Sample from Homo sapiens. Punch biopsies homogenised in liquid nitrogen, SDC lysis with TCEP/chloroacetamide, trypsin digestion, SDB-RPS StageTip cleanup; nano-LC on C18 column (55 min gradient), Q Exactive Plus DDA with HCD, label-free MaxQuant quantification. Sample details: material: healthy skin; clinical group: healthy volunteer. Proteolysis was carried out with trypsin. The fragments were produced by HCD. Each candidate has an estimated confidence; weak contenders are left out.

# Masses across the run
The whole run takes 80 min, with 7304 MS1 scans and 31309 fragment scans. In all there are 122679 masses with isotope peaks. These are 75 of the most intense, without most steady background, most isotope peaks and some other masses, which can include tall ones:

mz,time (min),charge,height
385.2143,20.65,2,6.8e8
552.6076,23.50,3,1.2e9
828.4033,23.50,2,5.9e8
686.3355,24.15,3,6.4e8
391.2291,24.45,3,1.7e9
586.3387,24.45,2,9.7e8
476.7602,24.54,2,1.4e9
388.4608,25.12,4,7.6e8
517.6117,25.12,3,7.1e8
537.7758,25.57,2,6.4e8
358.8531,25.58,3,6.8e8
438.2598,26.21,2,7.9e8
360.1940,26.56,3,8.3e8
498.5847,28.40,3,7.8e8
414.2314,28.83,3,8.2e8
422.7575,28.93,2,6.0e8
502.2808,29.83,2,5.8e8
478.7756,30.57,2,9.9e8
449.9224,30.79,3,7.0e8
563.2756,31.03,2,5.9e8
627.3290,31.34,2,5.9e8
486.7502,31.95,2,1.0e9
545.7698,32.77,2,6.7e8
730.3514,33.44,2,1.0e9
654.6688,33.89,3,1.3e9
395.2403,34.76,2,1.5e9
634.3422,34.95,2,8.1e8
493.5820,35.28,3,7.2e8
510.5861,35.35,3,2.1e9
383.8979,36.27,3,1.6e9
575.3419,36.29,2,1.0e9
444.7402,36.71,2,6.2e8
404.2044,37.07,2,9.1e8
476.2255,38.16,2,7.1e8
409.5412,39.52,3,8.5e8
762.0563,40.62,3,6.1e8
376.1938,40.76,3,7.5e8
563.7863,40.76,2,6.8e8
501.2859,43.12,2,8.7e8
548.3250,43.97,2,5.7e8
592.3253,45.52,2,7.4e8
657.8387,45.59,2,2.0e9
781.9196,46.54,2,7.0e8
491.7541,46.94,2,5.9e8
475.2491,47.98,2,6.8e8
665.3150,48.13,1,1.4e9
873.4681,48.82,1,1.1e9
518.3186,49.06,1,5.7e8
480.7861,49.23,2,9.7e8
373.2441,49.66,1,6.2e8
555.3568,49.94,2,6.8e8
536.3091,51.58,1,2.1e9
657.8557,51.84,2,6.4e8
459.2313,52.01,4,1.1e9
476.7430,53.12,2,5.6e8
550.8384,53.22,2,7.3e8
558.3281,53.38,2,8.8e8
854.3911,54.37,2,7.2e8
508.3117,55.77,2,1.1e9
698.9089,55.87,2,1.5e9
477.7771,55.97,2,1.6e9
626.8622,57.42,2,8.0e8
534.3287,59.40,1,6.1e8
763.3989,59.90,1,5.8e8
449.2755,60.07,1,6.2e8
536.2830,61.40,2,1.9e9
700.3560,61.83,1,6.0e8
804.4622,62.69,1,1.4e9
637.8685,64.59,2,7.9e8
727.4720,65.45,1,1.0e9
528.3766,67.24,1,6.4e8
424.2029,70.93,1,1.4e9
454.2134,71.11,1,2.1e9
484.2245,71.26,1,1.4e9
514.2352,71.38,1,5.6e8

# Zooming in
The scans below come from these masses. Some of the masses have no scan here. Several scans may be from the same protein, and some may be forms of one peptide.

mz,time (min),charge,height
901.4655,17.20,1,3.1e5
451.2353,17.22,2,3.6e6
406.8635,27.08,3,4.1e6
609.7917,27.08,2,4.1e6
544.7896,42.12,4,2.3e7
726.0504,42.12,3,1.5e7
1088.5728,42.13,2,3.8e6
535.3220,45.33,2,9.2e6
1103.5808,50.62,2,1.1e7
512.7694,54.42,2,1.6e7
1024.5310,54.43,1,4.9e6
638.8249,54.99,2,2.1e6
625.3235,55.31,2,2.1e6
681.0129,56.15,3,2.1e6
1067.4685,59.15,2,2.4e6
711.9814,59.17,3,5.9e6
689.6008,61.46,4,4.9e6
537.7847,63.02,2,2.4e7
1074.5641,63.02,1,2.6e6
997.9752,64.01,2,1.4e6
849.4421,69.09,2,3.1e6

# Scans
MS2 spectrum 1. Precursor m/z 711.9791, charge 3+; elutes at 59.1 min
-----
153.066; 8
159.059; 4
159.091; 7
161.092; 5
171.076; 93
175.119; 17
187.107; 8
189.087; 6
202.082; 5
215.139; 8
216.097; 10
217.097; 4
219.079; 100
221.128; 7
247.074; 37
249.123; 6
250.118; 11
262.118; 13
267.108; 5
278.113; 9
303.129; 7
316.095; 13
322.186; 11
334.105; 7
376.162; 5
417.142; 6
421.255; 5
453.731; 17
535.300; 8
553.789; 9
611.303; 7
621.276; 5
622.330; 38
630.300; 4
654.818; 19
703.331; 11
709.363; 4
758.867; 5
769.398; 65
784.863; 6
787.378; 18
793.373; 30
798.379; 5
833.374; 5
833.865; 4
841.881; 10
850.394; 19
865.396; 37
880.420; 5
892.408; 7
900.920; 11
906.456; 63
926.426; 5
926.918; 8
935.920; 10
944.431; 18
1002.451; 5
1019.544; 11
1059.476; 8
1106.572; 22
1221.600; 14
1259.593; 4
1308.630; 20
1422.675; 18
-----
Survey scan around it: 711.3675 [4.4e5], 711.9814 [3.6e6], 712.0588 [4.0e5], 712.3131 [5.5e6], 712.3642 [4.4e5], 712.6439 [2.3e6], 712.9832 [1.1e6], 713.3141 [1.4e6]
Ranking:
  DMSTNYNSDSLHFSNVFR | 99%
From: Apolipoprotein B-100 (APOB, P04114)
Fragment ions: y1+ (175.119) | y2+ (322.186) | y3+ (421.255) | y4+ (535.300) | y5+ (622.330) | y6+ (769.398) | y7+ (906.456) | y7++ (453.731) | y8+ (1019.544) | y9+ (1106.572) | y9++ (553.789) | y10+ (1221.600) | y10++ (611.303) | y11+ (1308.630) | y11++ (654.818) | y12+ (1422.675) | y13++ (793.373) | y14++ (850.394) | y15++ (900.920) | y16++ (944.431) | b2+ (247.074) | b3+ (334.105) | y12-NH3++ (703.331) | y13-NH3++ (784.863) | y14-NH3++ (841.881) | y15-NH3++ (892.408) | y16-NH3++ (935.920) | b3-H2O+ (316.095) | b4-H2O+ (417.142) | a2+ (219.079) | internal ST-CO (161.092) | internal ST-H2O (171.076) | internal ST (189.087) | internal NS (202.082) | internal TN (216.097) | internal NY-CO (250.118) | internal NY (278.113) | internal STN (303.129)

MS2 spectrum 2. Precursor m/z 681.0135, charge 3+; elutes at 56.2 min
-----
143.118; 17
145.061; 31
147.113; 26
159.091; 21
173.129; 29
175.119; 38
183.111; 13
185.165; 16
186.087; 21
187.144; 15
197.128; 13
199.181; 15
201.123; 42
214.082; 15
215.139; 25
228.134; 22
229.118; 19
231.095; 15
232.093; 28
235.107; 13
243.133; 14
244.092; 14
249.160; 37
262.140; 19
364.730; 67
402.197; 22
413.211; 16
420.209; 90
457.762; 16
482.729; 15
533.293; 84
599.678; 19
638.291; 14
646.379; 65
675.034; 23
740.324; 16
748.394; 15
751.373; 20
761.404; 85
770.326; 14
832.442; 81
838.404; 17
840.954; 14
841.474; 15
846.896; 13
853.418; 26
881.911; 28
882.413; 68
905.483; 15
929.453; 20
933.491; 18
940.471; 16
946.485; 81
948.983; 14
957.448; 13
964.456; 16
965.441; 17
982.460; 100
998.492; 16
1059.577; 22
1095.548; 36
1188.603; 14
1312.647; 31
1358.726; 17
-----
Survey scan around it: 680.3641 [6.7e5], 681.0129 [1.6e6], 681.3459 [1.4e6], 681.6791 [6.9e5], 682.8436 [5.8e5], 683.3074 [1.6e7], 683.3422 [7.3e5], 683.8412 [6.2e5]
Ranking:
  SGSLNSHGLELNADILGTDK | 99%
From: Apolipoprotein B-100 (APOB, P04114)
Fragment ions: y1+ (147.113) | y2+ (262.140) | y4+ (420.209) | y5+ (533.293) | y6+ (646.379) | y7+ (761.404) | y8+ (832.442) | y9+ (946.485) | y10+ (1059.577) | y11+ (1188.603) | y13+ (1358.726) | y14++ (748.394) | y18++ (948.983) | b2+ (145.061) | b3+ (232.093) | b9+ (853.418) | b10+ (982.460) | b11+ (1095.548) | y4-H2O+ (402.197) | y9-NH3+ (929.453) | y18-NH3++ (940.471) | b3-H2O+ (214.082) | b10-H2O+ (964.456) | b10-NH3+ (965.441) | b10-H2O++ (482.729) | internal SL-CO (173.129) | internal SL-H2O (183.111) | internal NA (186.087) | internal SL (201.123) | internal LE-CO (215.139) | internal LN (228.134) | internal DI (229.118) | internal LE (243.133)

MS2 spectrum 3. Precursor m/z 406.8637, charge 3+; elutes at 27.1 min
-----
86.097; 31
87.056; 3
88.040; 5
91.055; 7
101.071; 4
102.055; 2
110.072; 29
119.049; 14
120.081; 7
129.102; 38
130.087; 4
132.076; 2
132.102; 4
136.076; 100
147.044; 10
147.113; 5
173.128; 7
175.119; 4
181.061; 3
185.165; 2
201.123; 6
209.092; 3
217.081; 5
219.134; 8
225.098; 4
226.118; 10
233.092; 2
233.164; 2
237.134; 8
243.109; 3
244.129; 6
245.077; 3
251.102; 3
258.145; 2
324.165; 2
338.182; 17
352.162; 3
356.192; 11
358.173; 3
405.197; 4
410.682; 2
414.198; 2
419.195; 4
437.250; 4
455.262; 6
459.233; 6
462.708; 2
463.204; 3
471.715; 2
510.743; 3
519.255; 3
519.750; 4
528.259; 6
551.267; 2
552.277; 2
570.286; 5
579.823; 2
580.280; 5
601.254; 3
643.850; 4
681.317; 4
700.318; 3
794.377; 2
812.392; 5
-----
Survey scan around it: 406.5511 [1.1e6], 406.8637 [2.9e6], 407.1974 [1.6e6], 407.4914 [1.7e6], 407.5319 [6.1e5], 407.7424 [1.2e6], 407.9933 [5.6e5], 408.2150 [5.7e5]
Ranking:
  YDKNQDVHSI | 99%
From: Apolipoprotein B-100 (APOB, P04114)
Fragment ions: y1+ (132.102) | y2+ (219.134) | y3+ (356.192) | y4+ (455.262) | y5+ (570.286) | y7+ (812.392) | y9++ (528.259) | y2-H2O+ (201.123) | y3-H2O+ (338.182) | y4-H2O+ (437.250) | y5-H2O+ (552.277) | y6-NH3+ (681.317) | y7-H2O+ (794.377) | y9-H2O++ (519.255) | y9-NH3++ (519.750) | a2+ (251.102) | internal HS (225.098) | internal VH (237.134) | internal NQ (243.109) | internal DK (244.129) | internal VHS (324.165) | internal DVH (352.162) | internal DKN (358.173) | immonium L/I (86.097) | immonium N (87.056) | immonium D (88.040) | immonium Q (101.071) | immonium H (110.072) | immonium Y (136.076)

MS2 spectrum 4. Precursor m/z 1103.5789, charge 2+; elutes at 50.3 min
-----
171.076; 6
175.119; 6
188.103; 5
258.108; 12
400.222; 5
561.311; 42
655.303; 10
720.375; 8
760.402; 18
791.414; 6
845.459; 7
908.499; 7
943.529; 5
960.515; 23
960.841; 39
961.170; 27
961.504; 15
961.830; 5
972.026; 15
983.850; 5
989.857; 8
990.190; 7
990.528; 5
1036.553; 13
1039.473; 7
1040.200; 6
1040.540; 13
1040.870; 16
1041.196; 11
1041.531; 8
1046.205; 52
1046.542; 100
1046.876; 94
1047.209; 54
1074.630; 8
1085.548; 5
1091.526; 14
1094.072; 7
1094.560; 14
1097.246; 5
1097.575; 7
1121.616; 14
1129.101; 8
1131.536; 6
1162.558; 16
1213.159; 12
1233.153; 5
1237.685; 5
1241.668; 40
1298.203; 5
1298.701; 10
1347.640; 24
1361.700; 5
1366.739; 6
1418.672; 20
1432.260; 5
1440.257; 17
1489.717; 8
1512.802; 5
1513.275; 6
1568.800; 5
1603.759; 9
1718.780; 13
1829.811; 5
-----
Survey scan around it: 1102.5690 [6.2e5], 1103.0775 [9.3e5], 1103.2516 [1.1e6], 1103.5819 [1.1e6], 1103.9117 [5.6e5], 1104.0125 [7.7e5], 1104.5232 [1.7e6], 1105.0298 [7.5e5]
Ranking:
  HLRVNQNLVYESGSLNFSK selected as M+1 | 40%
From: Apolipoprotein B-100 (APOB, P04114), if the peptide is right
Fragment ions: y10+ (1131.536) | b9+ (1074.630) | b10+ (1237.685) | b11+ (1366.739) | y13-H2O++ (720.375) | precursor-H2O++ (1094.072) | precursor-NH3++ (1094.560)

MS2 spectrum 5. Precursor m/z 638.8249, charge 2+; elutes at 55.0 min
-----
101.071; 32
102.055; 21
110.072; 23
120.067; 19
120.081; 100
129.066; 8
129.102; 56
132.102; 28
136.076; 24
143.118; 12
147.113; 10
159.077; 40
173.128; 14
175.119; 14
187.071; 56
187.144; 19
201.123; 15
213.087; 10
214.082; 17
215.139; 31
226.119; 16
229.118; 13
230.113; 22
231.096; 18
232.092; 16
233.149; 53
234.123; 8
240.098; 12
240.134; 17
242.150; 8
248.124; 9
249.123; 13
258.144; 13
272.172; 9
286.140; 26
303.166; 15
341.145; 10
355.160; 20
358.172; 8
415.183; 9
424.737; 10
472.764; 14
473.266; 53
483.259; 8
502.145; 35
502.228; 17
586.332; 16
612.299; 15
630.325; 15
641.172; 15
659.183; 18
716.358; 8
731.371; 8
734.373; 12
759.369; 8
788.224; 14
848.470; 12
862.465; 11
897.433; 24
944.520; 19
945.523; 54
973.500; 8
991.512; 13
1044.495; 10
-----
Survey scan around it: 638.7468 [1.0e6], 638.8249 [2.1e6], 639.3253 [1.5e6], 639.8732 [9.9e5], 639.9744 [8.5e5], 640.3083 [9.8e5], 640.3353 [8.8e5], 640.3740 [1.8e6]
Ranking:
  DAVEKPQEFTI | 99%
From: Apolipoprotein B-100 (APOB, P04114)
Fragment ions: y1+ (132.102) | y2+ (233.149) | y6+ (734.373) | y7+ (862.465) | y8+ (991.512) | b2+ (187.071) | b3+ (286.140) | b4+ (415.183) | b8+ (897.433) | b9+ (1044.495) | y2-H2O+ (215.139) | y6-H2O+ (716.358) | y8-H2O+ (973.500) | a2+ (159.077) | a3+ (258.144) | internal PQE (355.160) | internal EKPQ (483.259) | internal PQEF (502.228) | immonium Q (101.071) | immonium E (102.055) | immonium F (120.081)

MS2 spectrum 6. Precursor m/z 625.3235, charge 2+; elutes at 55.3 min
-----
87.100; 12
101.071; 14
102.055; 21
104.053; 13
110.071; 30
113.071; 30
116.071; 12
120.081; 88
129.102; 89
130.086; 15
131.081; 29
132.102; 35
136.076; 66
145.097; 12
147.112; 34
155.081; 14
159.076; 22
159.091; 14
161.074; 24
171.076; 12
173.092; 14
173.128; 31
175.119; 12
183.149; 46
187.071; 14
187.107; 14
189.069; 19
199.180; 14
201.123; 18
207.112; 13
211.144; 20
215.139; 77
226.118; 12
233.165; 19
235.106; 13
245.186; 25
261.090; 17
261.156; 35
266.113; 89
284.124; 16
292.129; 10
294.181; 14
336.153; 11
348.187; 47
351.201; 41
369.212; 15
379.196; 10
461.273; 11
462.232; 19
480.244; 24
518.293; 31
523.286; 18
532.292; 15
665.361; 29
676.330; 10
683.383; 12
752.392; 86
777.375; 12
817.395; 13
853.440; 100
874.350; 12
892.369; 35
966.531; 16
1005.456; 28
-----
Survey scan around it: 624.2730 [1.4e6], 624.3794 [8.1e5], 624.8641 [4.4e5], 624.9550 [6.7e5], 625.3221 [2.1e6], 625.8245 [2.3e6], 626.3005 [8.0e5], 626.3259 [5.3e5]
Ranking:
  EGPLTSFGLSNK | 99%
From: Apolipoprotein B-100 (APOB, P04114)
Fragment ions: y1+ (147.112) | y2+ (261.156) | y3+ (348.187) | y4+ (461.273) | y5+ (518.293) | y6+ (665.361) | y7+ (752.392) | y8+ (853.440) | y9+ (966.531) | y10++ (532.292) | b2+ (187.071) | b3+ (284.124) | y1-H2O+ (129.102) | y1-NH3+ (130.086) | y10-H2O++ (523.286) | b3-H2O+ (266.113) | b4-H2O+ (379.196) | b5-H2O+ (480.244) | a1+ (102.055) | a2+ (159.076) | internal GP (155.081) | internal LS-CO (173.128) | internal PL-CO (183.149) | internal LS (201.123) | internal SF-CO (207.112) | internal PL (211.144) | internal LT (215.139) | internal SF (235.106) | internal SFG (292.129) | internal TSF (336.153) | internal GPLT (369.212) | immonium F (120.081)

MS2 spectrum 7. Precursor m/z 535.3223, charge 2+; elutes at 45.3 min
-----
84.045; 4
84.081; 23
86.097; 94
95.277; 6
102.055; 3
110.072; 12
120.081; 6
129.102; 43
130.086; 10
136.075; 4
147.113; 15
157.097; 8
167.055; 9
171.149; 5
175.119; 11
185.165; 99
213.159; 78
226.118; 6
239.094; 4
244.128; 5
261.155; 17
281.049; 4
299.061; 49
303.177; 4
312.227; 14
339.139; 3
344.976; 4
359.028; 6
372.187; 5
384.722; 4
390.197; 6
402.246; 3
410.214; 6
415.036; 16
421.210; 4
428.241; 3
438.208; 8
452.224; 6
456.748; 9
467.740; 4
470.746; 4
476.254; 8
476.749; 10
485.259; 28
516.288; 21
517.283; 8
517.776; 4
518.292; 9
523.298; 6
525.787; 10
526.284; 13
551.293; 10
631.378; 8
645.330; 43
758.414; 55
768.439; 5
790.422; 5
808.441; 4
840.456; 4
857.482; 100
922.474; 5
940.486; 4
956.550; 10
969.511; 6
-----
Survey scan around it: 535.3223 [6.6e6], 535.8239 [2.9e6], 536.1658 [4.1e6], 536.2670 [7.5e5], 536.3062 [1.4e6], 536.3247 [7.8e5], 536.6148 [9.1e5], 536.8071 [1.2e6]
Ranking:
  IVVLENVQR | 99%
From: Apolipoprotein B-100 (APOB, P04114)
Fragment ions: y1+ (175.119) | y2+ (303.177) | y3+ (402.246) | y4+ (516.288) | y5+ (645.330) | y6+ (758.414) | y7+ (857.482) | y8+ (956.550) | b2+ (213.159) | b3+ (312.227) | y7-NH3+ (840.456) | a2+ (185.165) | immonium E-H2O (84.045) | immonium L/I (86.097) | immonium E (102.055)

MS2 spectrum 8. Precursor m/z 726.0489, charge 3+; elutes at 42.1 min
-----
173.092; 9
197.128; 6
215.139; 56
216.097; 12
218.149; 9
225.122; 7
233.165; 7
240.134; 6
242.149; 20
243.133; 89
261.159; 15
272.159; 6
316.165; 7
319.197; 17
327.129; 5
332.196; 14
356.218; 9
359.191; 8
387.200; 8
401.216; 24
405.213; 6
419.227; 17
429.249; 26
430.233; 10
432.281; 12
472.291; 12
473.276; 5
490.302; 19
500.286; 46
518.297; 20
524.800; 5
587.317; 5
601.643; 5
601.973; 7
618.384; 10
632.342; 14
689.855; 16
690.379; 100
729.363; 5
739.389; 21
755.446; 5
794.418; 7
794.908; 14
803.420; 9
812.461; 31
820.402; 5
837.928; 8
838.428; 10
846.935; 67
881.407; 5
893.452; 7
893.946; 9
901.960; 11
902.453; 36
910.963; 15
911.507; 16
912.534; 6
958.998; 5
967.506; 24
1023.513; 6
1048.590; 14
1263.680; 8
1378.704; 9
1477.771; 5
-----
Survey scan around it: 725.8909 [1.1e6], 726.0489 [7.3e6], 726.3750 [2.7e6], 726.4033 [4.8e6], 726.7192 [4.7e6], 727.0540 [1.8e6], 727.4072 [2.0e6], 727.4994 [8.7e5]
Ranking:
  LEIQSQVDSQHVGHSVLTAK | 99%
From: Apolipoprotein B-100 (APOB, P04114)
Fragment ions: y2+ (218.149) | y3+ (319.197) | y4+ (432.281) | y6+ (618.384) | y7+ (755.446) | y8+ (812.461) | y10+ (1048.590) | y10++ (524.800) | y12+ (1263.680) | y12++ (632.342) | y13+ (1378.704) | y13++ (689.855) | y14+ (1477.771) | y14++ (739.389) | y15++ (803.420) | y16++ (846.935) | y17++ (910.963) | y18++ (967.506) | b2+ (243.133) | b3+ (356.218) | y15-H2O++ (794.418) | y15-NH3++ (794.908) | y16-H2O++ (837.928) | y16-NH3++ (838.428) | y17-H2O++ (901.960) | y17-NH3++ (902.453) | y18-NH3++ (958.998) | y19-NH3++ (1023.513) | b2-H2O+ (225.122) | a2+ (215.139) | internal TA (173.092) | internal QS (216.097) | internal IQ (242.149)

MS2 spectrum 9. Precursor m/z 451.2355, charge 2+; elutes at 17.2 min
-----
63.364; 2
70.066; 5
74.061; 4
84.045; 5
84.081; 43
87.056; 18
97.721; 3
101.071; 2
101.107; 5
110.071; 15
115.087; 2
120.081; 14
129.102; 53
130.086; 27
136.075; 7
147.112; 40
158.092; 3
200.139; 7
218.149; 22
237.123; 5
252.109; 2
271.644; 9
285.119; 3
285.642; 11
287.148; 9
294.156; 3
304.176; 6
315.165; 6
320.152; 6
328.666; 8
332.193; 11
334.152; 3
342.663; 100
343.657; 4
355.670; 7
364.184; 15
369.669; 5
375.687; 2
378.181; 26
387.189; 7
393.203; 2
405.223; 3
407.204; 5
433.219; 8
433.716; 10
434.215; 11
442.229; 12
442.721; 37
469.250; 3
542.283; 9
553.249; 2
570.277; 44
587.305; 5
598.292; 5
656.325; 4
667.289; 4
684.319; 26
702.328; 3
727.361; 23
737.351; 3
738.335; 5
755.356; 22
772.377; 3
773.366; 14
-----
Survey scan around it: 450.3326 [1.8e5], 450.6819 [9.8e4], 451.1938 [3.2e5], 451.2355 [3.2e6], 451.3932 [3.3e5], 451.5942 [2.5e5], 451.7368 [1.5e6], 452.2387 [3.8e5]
Ranking:
  FREHNAK | 99%
From: Apolipoprotein B-100 (APOB, P04114)
Fragment ions: y1+ (147.112) | y2+ (218.149) | y3+ (332.193) | y4+ (469.250) | y5+ (598.292) | b2+ (304.176) | b3+ (433.219) | b4+ (570.277) | b4++ (285.642) | b5+ (684.319) | b5++ (342.663) | b6+ (755.356) | b6++ (378.181) | y1-H2O+ (129.102) | y1-NH3+ (130.086) | y2-H2O+ (200.139) | y3-NH3+ (315.165) | b2-NH3+ (287.148) | b4-NH3+ (553.249) | b5-NH3+ (667.289) | b5-NH3++ (334.152) | b6-H2O+ (737.351) | b6-NH3+ (738.335) | b6-NH3++ (369.669) | a3+ (405.223) | a4+ (542.283) | a5+ (656.325) | a6+ (727.361) | precursor-H2O++ (442.229) | precursor-NH3++ (442.721) | internal HN (252.109) | immonium E-H2O (84.045) | immonium K-NH3 (84.081) | immonium N (87.056) | immonium K (101.107) | immonium H (110.071) | immonium F (120.081)

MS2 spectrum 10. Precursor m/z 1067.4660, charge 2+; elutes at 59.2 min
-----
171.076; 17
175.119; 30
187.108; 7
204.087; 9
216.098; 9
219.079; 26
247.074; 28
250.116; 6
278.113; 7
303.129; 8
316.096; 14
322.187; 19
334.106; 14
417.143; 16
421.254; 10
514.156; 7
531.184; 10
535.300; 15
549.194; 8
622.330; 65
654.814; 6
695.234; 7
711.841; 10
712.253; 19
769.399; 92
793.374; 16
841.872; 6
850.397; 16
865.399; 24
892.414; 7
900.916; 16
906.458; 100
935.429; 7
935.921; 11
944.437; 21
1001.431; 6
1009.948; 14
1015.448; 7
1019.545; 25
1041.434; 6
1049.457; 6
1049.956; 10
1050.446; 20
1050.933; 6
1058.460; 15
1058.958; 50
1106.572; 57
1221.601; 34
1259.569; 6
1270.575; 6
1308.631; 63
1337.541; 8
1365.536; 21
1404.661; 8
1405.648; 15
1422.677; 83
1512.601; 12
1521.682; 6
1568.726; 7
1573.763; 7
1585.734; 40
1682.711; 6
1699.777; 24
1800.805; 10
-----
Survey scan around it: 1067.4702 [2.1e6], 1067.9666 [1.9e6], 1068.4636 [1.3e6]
The same neutral mass as scan 1, at another charge and at about the same time. Recurring here: scan 1's y10+, y11+, y11++, y12+, y13++, y14++, y15++ and y16++.
Ranking:
  DMSTNYNSDSLHFSNVFR | 99%
From: Apolipoprotein B-100 (APOB, P04114)
Fragment ions: y1+ (175.119) | y2+ (322.187) | y3+ (421.254) | y4+ (535.300) | y5+ (622.330) | y6+ (769.399) | y7+ (906.458) | y8+ (1019.545) | y9+ (1106.572) | y10+ (1221.601) | y11+ (1308.631) | y11++ (654.814) | y12+ (1422.677) | y12++ (711.841) | y13+ (1585.734) | y13++ (793.374) | y14+ (1699.777) | y14++ (850.397) | y15++ (900.916) | y16++ (944.437) | y17++ (1009.948) | b2+ (247.074) | b3+ (334.106) | b5+ (549.194) | b6+ (712.253) | b12+ (1365.536) | b13+ (1512.601) | y12-H2O+ (1404.661) | y12-NH3+ (1405.648) | y13-NH3+ (1568.726) | y14-NH3++ (841.872) | y15-NH3++ (892.414) | y16-H2O++ (935.429) | y16-NH3++ (935.921) | y17-NH3++ (1001.431) | b3-H2O+ (316.096) | b4-H2O+ (417.143) | b5-H2O+ (531.184) | b6-NH3+ (695.234) | a2+ (219.079) | a12+ (1337.541) | precursor-H2O++ (1058.460) | precursor-NH3++ (1058.958) | internal TN (216.098) | internal NY-CO (250.116) | internal NY (278.113) | internal STN (303.129)

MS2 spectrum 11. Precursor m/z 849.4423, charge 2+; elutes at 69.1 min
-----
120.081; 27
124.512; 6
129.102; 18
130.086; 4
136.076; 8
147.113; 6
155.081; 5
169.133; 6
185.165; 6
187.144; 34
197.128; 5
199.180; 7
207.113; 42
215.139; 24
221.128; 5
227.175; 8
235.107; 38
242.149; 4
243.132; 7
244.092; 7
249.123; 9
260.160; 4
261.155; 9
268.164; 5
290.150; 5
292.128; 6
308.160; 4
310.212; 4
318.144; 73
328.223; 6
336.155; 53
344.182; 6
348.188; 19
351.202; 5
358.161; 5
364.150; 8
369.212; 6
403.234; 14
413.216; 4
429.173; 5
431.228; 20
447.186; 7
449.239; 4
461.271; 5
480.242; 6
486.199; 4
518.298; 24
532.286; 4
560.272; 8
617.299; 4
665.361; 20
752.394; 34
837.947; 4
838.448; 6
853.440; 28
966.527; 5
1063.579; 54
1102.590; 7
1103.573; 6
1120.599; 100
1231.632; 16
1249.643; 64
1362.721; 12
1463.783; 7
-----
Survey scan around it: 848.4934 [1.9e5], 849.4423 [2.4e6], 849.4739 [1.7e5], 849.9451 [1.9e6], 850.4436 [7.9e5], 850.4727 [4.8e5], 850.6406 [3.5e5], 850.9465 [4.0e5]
Compared with scan 6, this peptide measures about 448.24 Da heavier. Shared peaks include scan 6's y2+, y3+, y4+, y5+, y6+, y7+, y8+ and y9+.
Ranking:
  SFTIEGPLTSFGLSNK | 99%
From: Apolipoprotein B-100 (APOB, P04114)
Fragment ions: y1+ (147.113) | y2+ (261.155) | y3+ (348.188) | y4+ (461.271) | y5+ (518.298) | y6+ (665.361) | y7+ (752.394) | y8+ (853.440) | y9+ (966.527) | y10+ (1063.579) | y11+ (1120.599) | y12+ (1249.643) | y13+ (1362.721) | y14+ (1463.783) | b2+ (235.107) | b3+ (336.155) | b4+ (449.239) | y1-H2O+ (129.102) | y1-NH3+ (130.086) | y11-H2O+ (1102.590) | y11-NH3+ (1103.573) | y12-H2O+ (1231.632) | b3-H2O+ (318.144) | b4-H2O+ (431.228) | b5-H2O+ (560.272) | a2+ (207.113) | a3+ (308.160) | internal GP (155.081) | internal TI-CO (187.144) | internal TI-H2O (197.128) | internal TI (215.139) | internal FT-CO (221.128) | internal IE (243.132) | internal FT (249.123) | internal GPL (268.164) | internal SFG (292.128) | internal TIE (344.182) | internal GPLT (369.212) | immonium F (120.081)

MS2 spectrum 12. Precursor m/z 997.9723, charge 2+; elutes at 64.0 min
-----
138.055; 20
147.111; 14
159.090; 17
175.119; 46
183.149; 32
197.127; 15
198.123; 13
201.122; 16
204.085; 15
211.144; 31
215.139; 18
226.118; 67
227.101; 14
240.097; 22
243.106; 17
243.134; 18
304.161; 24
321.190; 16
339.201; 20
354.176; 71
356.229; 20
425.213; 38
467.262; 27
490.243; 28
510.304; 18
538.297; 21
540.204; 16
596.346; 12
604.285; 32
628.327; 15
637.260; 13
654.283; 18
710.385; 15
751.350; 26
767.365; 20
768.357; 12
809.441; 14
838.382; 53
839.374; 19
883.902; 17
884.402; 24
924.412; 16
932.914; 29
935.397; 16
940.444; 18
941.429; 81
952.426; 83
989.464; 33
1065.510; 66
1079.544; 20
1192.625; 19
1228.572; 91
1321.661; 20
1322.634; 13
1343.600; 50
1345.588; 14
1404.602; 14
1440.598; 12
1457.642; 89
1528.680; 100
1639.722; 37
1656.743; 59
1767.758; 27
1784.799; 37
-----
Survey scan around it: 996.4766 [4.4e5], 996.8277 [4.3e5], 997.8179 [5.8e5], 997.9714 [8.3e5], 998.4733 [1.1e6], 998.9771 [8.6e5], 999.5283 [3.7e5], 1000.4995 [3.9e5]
Ranking:
  LPQQANDYLNSFNWER | 99%
From: Apolipoprotein B-100 (APOB, P04114)
Fragment ions: y1+ (175.119) | y2+ (304.161) | y3+ (490.243) | y4+ (604.285) | y5+ (751.350) | y6+ (838.382) | y7+ (952.426) | y8+ (1065.510) | y9+ (1228.572) | y10+ (1343.600) | y11+ (1457.642) | y12+ (1528.680) | y13+ (1656.743) | y14+ (1784.799) | y15++ (941.429) | b2+ (211.144) | b3+ (339.201) | b4+ (467.262) | b5+ (538.297) | b7+ (767.365) | y7-NH3+ (935.397) | y13-NH3+ (1639.722) | y14-NH3+ (1767.758) | y14-H2O++ (883.902) | y15-NH3++ (932.914) | b3-H2O+ (321.190) | a2+ (183.149) | a5+ (510.304) | precursor-NH3++ (989.464) | internal PQ-CO (198.123) | internal PQ (226.118) | internal PQQ (354.176) | internal PQQA (425.213) | internal PQQAND (654.283) | immonium W (159.090) | y14-H2O++ isotope (884.402)

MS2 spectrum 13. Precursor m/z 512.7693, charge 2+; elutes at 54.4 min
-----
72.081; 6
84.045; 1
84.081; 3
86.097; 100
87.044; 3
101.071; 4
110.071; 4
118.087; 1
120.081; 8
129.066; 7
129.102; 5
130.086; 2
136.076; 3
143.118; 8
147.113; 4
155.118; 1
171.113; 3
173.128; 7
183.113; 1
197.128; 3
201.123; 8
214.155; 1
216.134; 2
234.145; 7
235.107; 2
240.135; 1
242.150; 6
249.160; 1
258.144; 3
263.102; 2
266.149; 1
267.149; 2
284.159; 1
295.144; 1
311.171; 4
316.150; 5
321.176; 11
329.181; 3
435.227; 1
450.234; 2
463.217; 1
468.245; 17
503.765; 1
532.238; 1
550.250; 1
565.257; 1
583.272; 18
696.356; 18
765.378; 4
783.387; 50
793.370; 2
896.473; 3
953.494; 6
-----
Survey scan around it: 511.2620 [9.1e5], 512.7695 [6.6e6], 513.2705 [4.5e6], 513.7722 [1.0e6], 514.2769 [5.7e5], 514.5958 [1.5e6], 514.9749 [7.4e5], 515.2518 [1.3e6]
Ranking:
  AGLSLDFSSK | 99%
From: Apolipoprotein B-100 (APOB, P04114)
Fragment ions: y1+ (147.113) | y2+ (234.145) | y3+ (321.176) | y4+ (468.245) | y5+ (583.272) | y6+ (696.356) | y7+ (783.387) | y8+ (896.473) | y9+ (953.494) | b2+ (129.066) | b3+ (242.150) | b4+ (329.181) | y1-H2O+ (129.102) | y1-NH3+ (130.086) | y2-H2O+ (216.134) | y4-H2O+ (450.234) | y5-H2O+ (565.257) | y7-H2O+ (765.378) | b4-H2O+ (311.171) | a2+ (101.071) | a3+ (214.155) | precursor-H2O++ (503.765) | internal GL-CO (143.118) | internal GL (171.113) | internal LS-CO (173.128) | internal LS-H2O (183.113) | internal LS (201.123) | internal FS (235.107) | internal GLS-H2O (240.135) | internal GLS (258.144) | internal DF (263.102) | internal SLD (316.150) | internal SLDF (463.217) | immonium K-NH3 (84.081) | immonium L/I (86.097) | immonium F (120.081)

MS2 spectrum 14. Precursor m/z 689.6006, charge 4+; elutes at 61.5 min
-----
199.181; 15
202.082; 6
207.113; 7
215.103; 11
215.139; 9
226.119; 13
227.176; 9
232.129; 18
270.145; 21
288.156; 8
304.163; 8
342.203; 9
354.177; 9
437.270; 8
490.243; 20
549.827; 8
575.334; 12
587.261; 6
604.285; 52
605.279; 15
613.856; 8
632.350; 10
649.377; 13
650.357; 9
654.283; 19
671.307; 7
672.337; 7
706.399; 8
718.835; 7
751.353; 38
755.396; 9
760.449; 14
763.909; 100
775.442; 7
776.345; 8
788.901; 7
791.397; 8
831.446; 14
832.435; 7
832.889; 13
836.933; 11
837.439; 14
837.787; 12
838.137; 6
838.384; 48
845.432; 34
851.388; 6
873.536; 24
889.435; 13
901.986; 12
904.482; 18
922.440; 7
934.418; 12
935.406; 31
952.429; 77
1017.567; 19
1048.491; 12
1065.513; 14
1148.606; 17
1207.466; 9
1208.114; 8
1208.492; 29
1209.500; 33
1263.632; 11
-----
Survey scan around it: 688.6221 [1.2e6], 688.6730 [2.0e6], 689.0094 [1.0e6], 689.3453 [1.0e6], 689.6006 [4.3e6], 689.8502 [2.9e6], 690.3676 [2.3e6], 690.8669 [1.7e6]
Ranking:
  YRAALGKLPQQANDYLNSFNWER selected as M+1 | 99%
From: Apolipoprotein B-100 (APOB, P04114)
Fragment ions: y2+ (304.163) | y3+ (490.243) | y4+ (604.285) | y5+ (751.353) | y6+ (838.384) | y7+ (952.429) | y8+ (1065.513) | b5+ (575.334) | b6+ (632.350) | b7+ (760.449) | b8+ (873.536) | b8++ (437.270) | b10++ (549.827) | b11++ (613.856) | b12++ (649.377) | b13++ (706.399) | b14++ (763.909) | b15++ (845.432) | b16++ (901.986) | y4-NH3+ (587.261) | y7-H2O+ (934.418) | y7-NH3+ (935.406) | y8-NH3+ (1048.491) | b14-NH3++ (755.396) | b15-NH3++ (836.933) | internal NS (202.082) | internal PQ (226.119) | internal PQQ (354.177) | internal PQQAND (654.283) | b15-NH3++ isotope (837.439)

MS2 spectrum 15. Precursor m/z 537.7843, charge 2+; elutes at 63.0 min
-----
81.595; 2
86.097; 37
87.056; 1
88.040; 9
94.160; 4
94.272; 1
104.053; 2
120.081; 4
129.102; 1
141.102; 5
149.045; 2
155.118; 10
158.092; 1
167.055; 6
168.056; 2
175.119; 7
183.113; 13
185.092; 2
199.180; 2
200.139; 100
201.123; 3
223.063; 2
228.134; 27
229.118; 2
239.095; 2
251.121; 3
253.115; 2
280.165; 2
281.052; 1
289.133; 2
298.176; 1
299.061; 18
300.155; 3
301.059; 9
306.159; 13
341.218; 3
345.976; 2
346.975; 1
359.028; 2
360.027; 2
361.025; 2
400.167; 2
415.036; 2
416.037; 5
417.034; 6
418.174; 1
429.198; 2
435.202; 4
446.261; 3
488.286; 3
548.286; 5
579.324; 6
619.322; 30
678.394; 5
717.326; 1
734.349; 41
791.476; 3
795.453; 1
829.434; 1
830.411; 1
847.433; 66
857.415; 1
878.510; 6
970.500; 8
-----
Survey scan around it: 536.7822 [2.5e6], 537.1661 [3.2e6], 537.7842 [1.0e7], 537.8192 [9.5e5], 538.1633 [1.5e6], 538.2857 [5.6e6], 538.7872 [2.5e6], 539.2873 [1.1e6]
Ranking:
  NIIDALEMR | 99%
From: Apolipoprotein B-100 (APOB, P04114)
Fragment ions: y1+ (175.119) | y2+ (306.159) | y3+ (435.202) | y4+ (548.286) | y5+ (619.322) | y6+ (734.349) | y7+ (847.433) | b2+ (228.134) | b3+ (341.218) | y1-NH3+ (158.092) | y2-NH3+ (289.133) | y3-NH3+ (418.174) | y6-NH3+ (717.326) | y7-NH3+ (830.411) | a1+ (87.056) | a2+ (200.139) | internal ID-CO (201.123) | internal ID (229.118) | internal IDA (300.155) | internal DALE (429.198) | immonium L/I (86.097) | immonium D (88.040) | immonium M (104.053)

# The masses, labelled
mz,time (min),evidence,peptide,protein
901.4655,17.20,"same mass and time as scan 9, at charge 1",FREHNAK,APOB
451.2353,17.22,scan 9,FREHNAK,APOB
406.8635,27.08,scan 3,YDKNQDVHSI,APOB
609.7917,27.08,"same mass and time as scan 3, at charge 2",YDKNQDVHSI,APOB
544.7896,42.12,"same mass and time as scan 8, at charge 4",LEIQSQVDSQHVGHSVLTAK,APOB
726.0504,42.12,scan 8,LEIQSQVDSQHVGHSVLTAK,APOB
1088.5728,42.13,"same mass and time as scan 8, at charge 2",LEIQSQVDSQHVGHSVLTAK,APOB
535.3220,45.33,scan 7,IVVLENVQR,APOB
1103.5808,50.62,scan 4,HLRVNQNLVYESGSLNFSK selected as M+1 (only a guess),"APOB, if the peptide is right"
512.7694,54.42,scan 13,AGLSLDFSSK,APOB
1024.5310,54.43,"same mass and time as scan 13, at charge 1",AGLSLDFSSK,APOB
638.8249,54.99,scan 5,DAVEKPQEFTI,APOB
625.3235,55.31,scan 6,EGPLTSFGLSNK,APOB
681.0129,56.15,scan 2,SGSLNSHGLELNADILGTDK,APOB
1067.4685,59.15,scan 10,DMSTNYNSDSLHFSNVFR,APOB
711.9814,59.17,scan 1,DMSTNYNSDSLHFSNVFR,APOB
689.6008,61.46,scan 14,YRAALGKLPQQANDYLNSFNWER selected as M+1,APOB
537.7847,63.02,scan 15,NIIDALEMR,APOB
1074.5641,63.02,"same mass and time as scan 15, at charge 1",NIIDALEMR,APOB
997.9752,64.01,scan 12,LPQQANDYLNSFNWER,APOB
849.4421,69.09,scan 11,SFTIEGPLTSFGLSNK,APOB

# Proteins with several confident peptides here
- Scans 1, 2, 3, 5, 6, 7, 8, 9, 10, 11, 12, 13, 14 and 15: 13 peptides of Apolipoprotein B-100 (APOB, P04114). These scans cover residues 1616-1635, 1690-1696, 1760-1769, 1880-1897, 2035-2054, 2060-2069, 2089-2097, 2111-2133, 2947-2962 and 2986-3005 of its 4563 residues. Scan 4 may belong here too.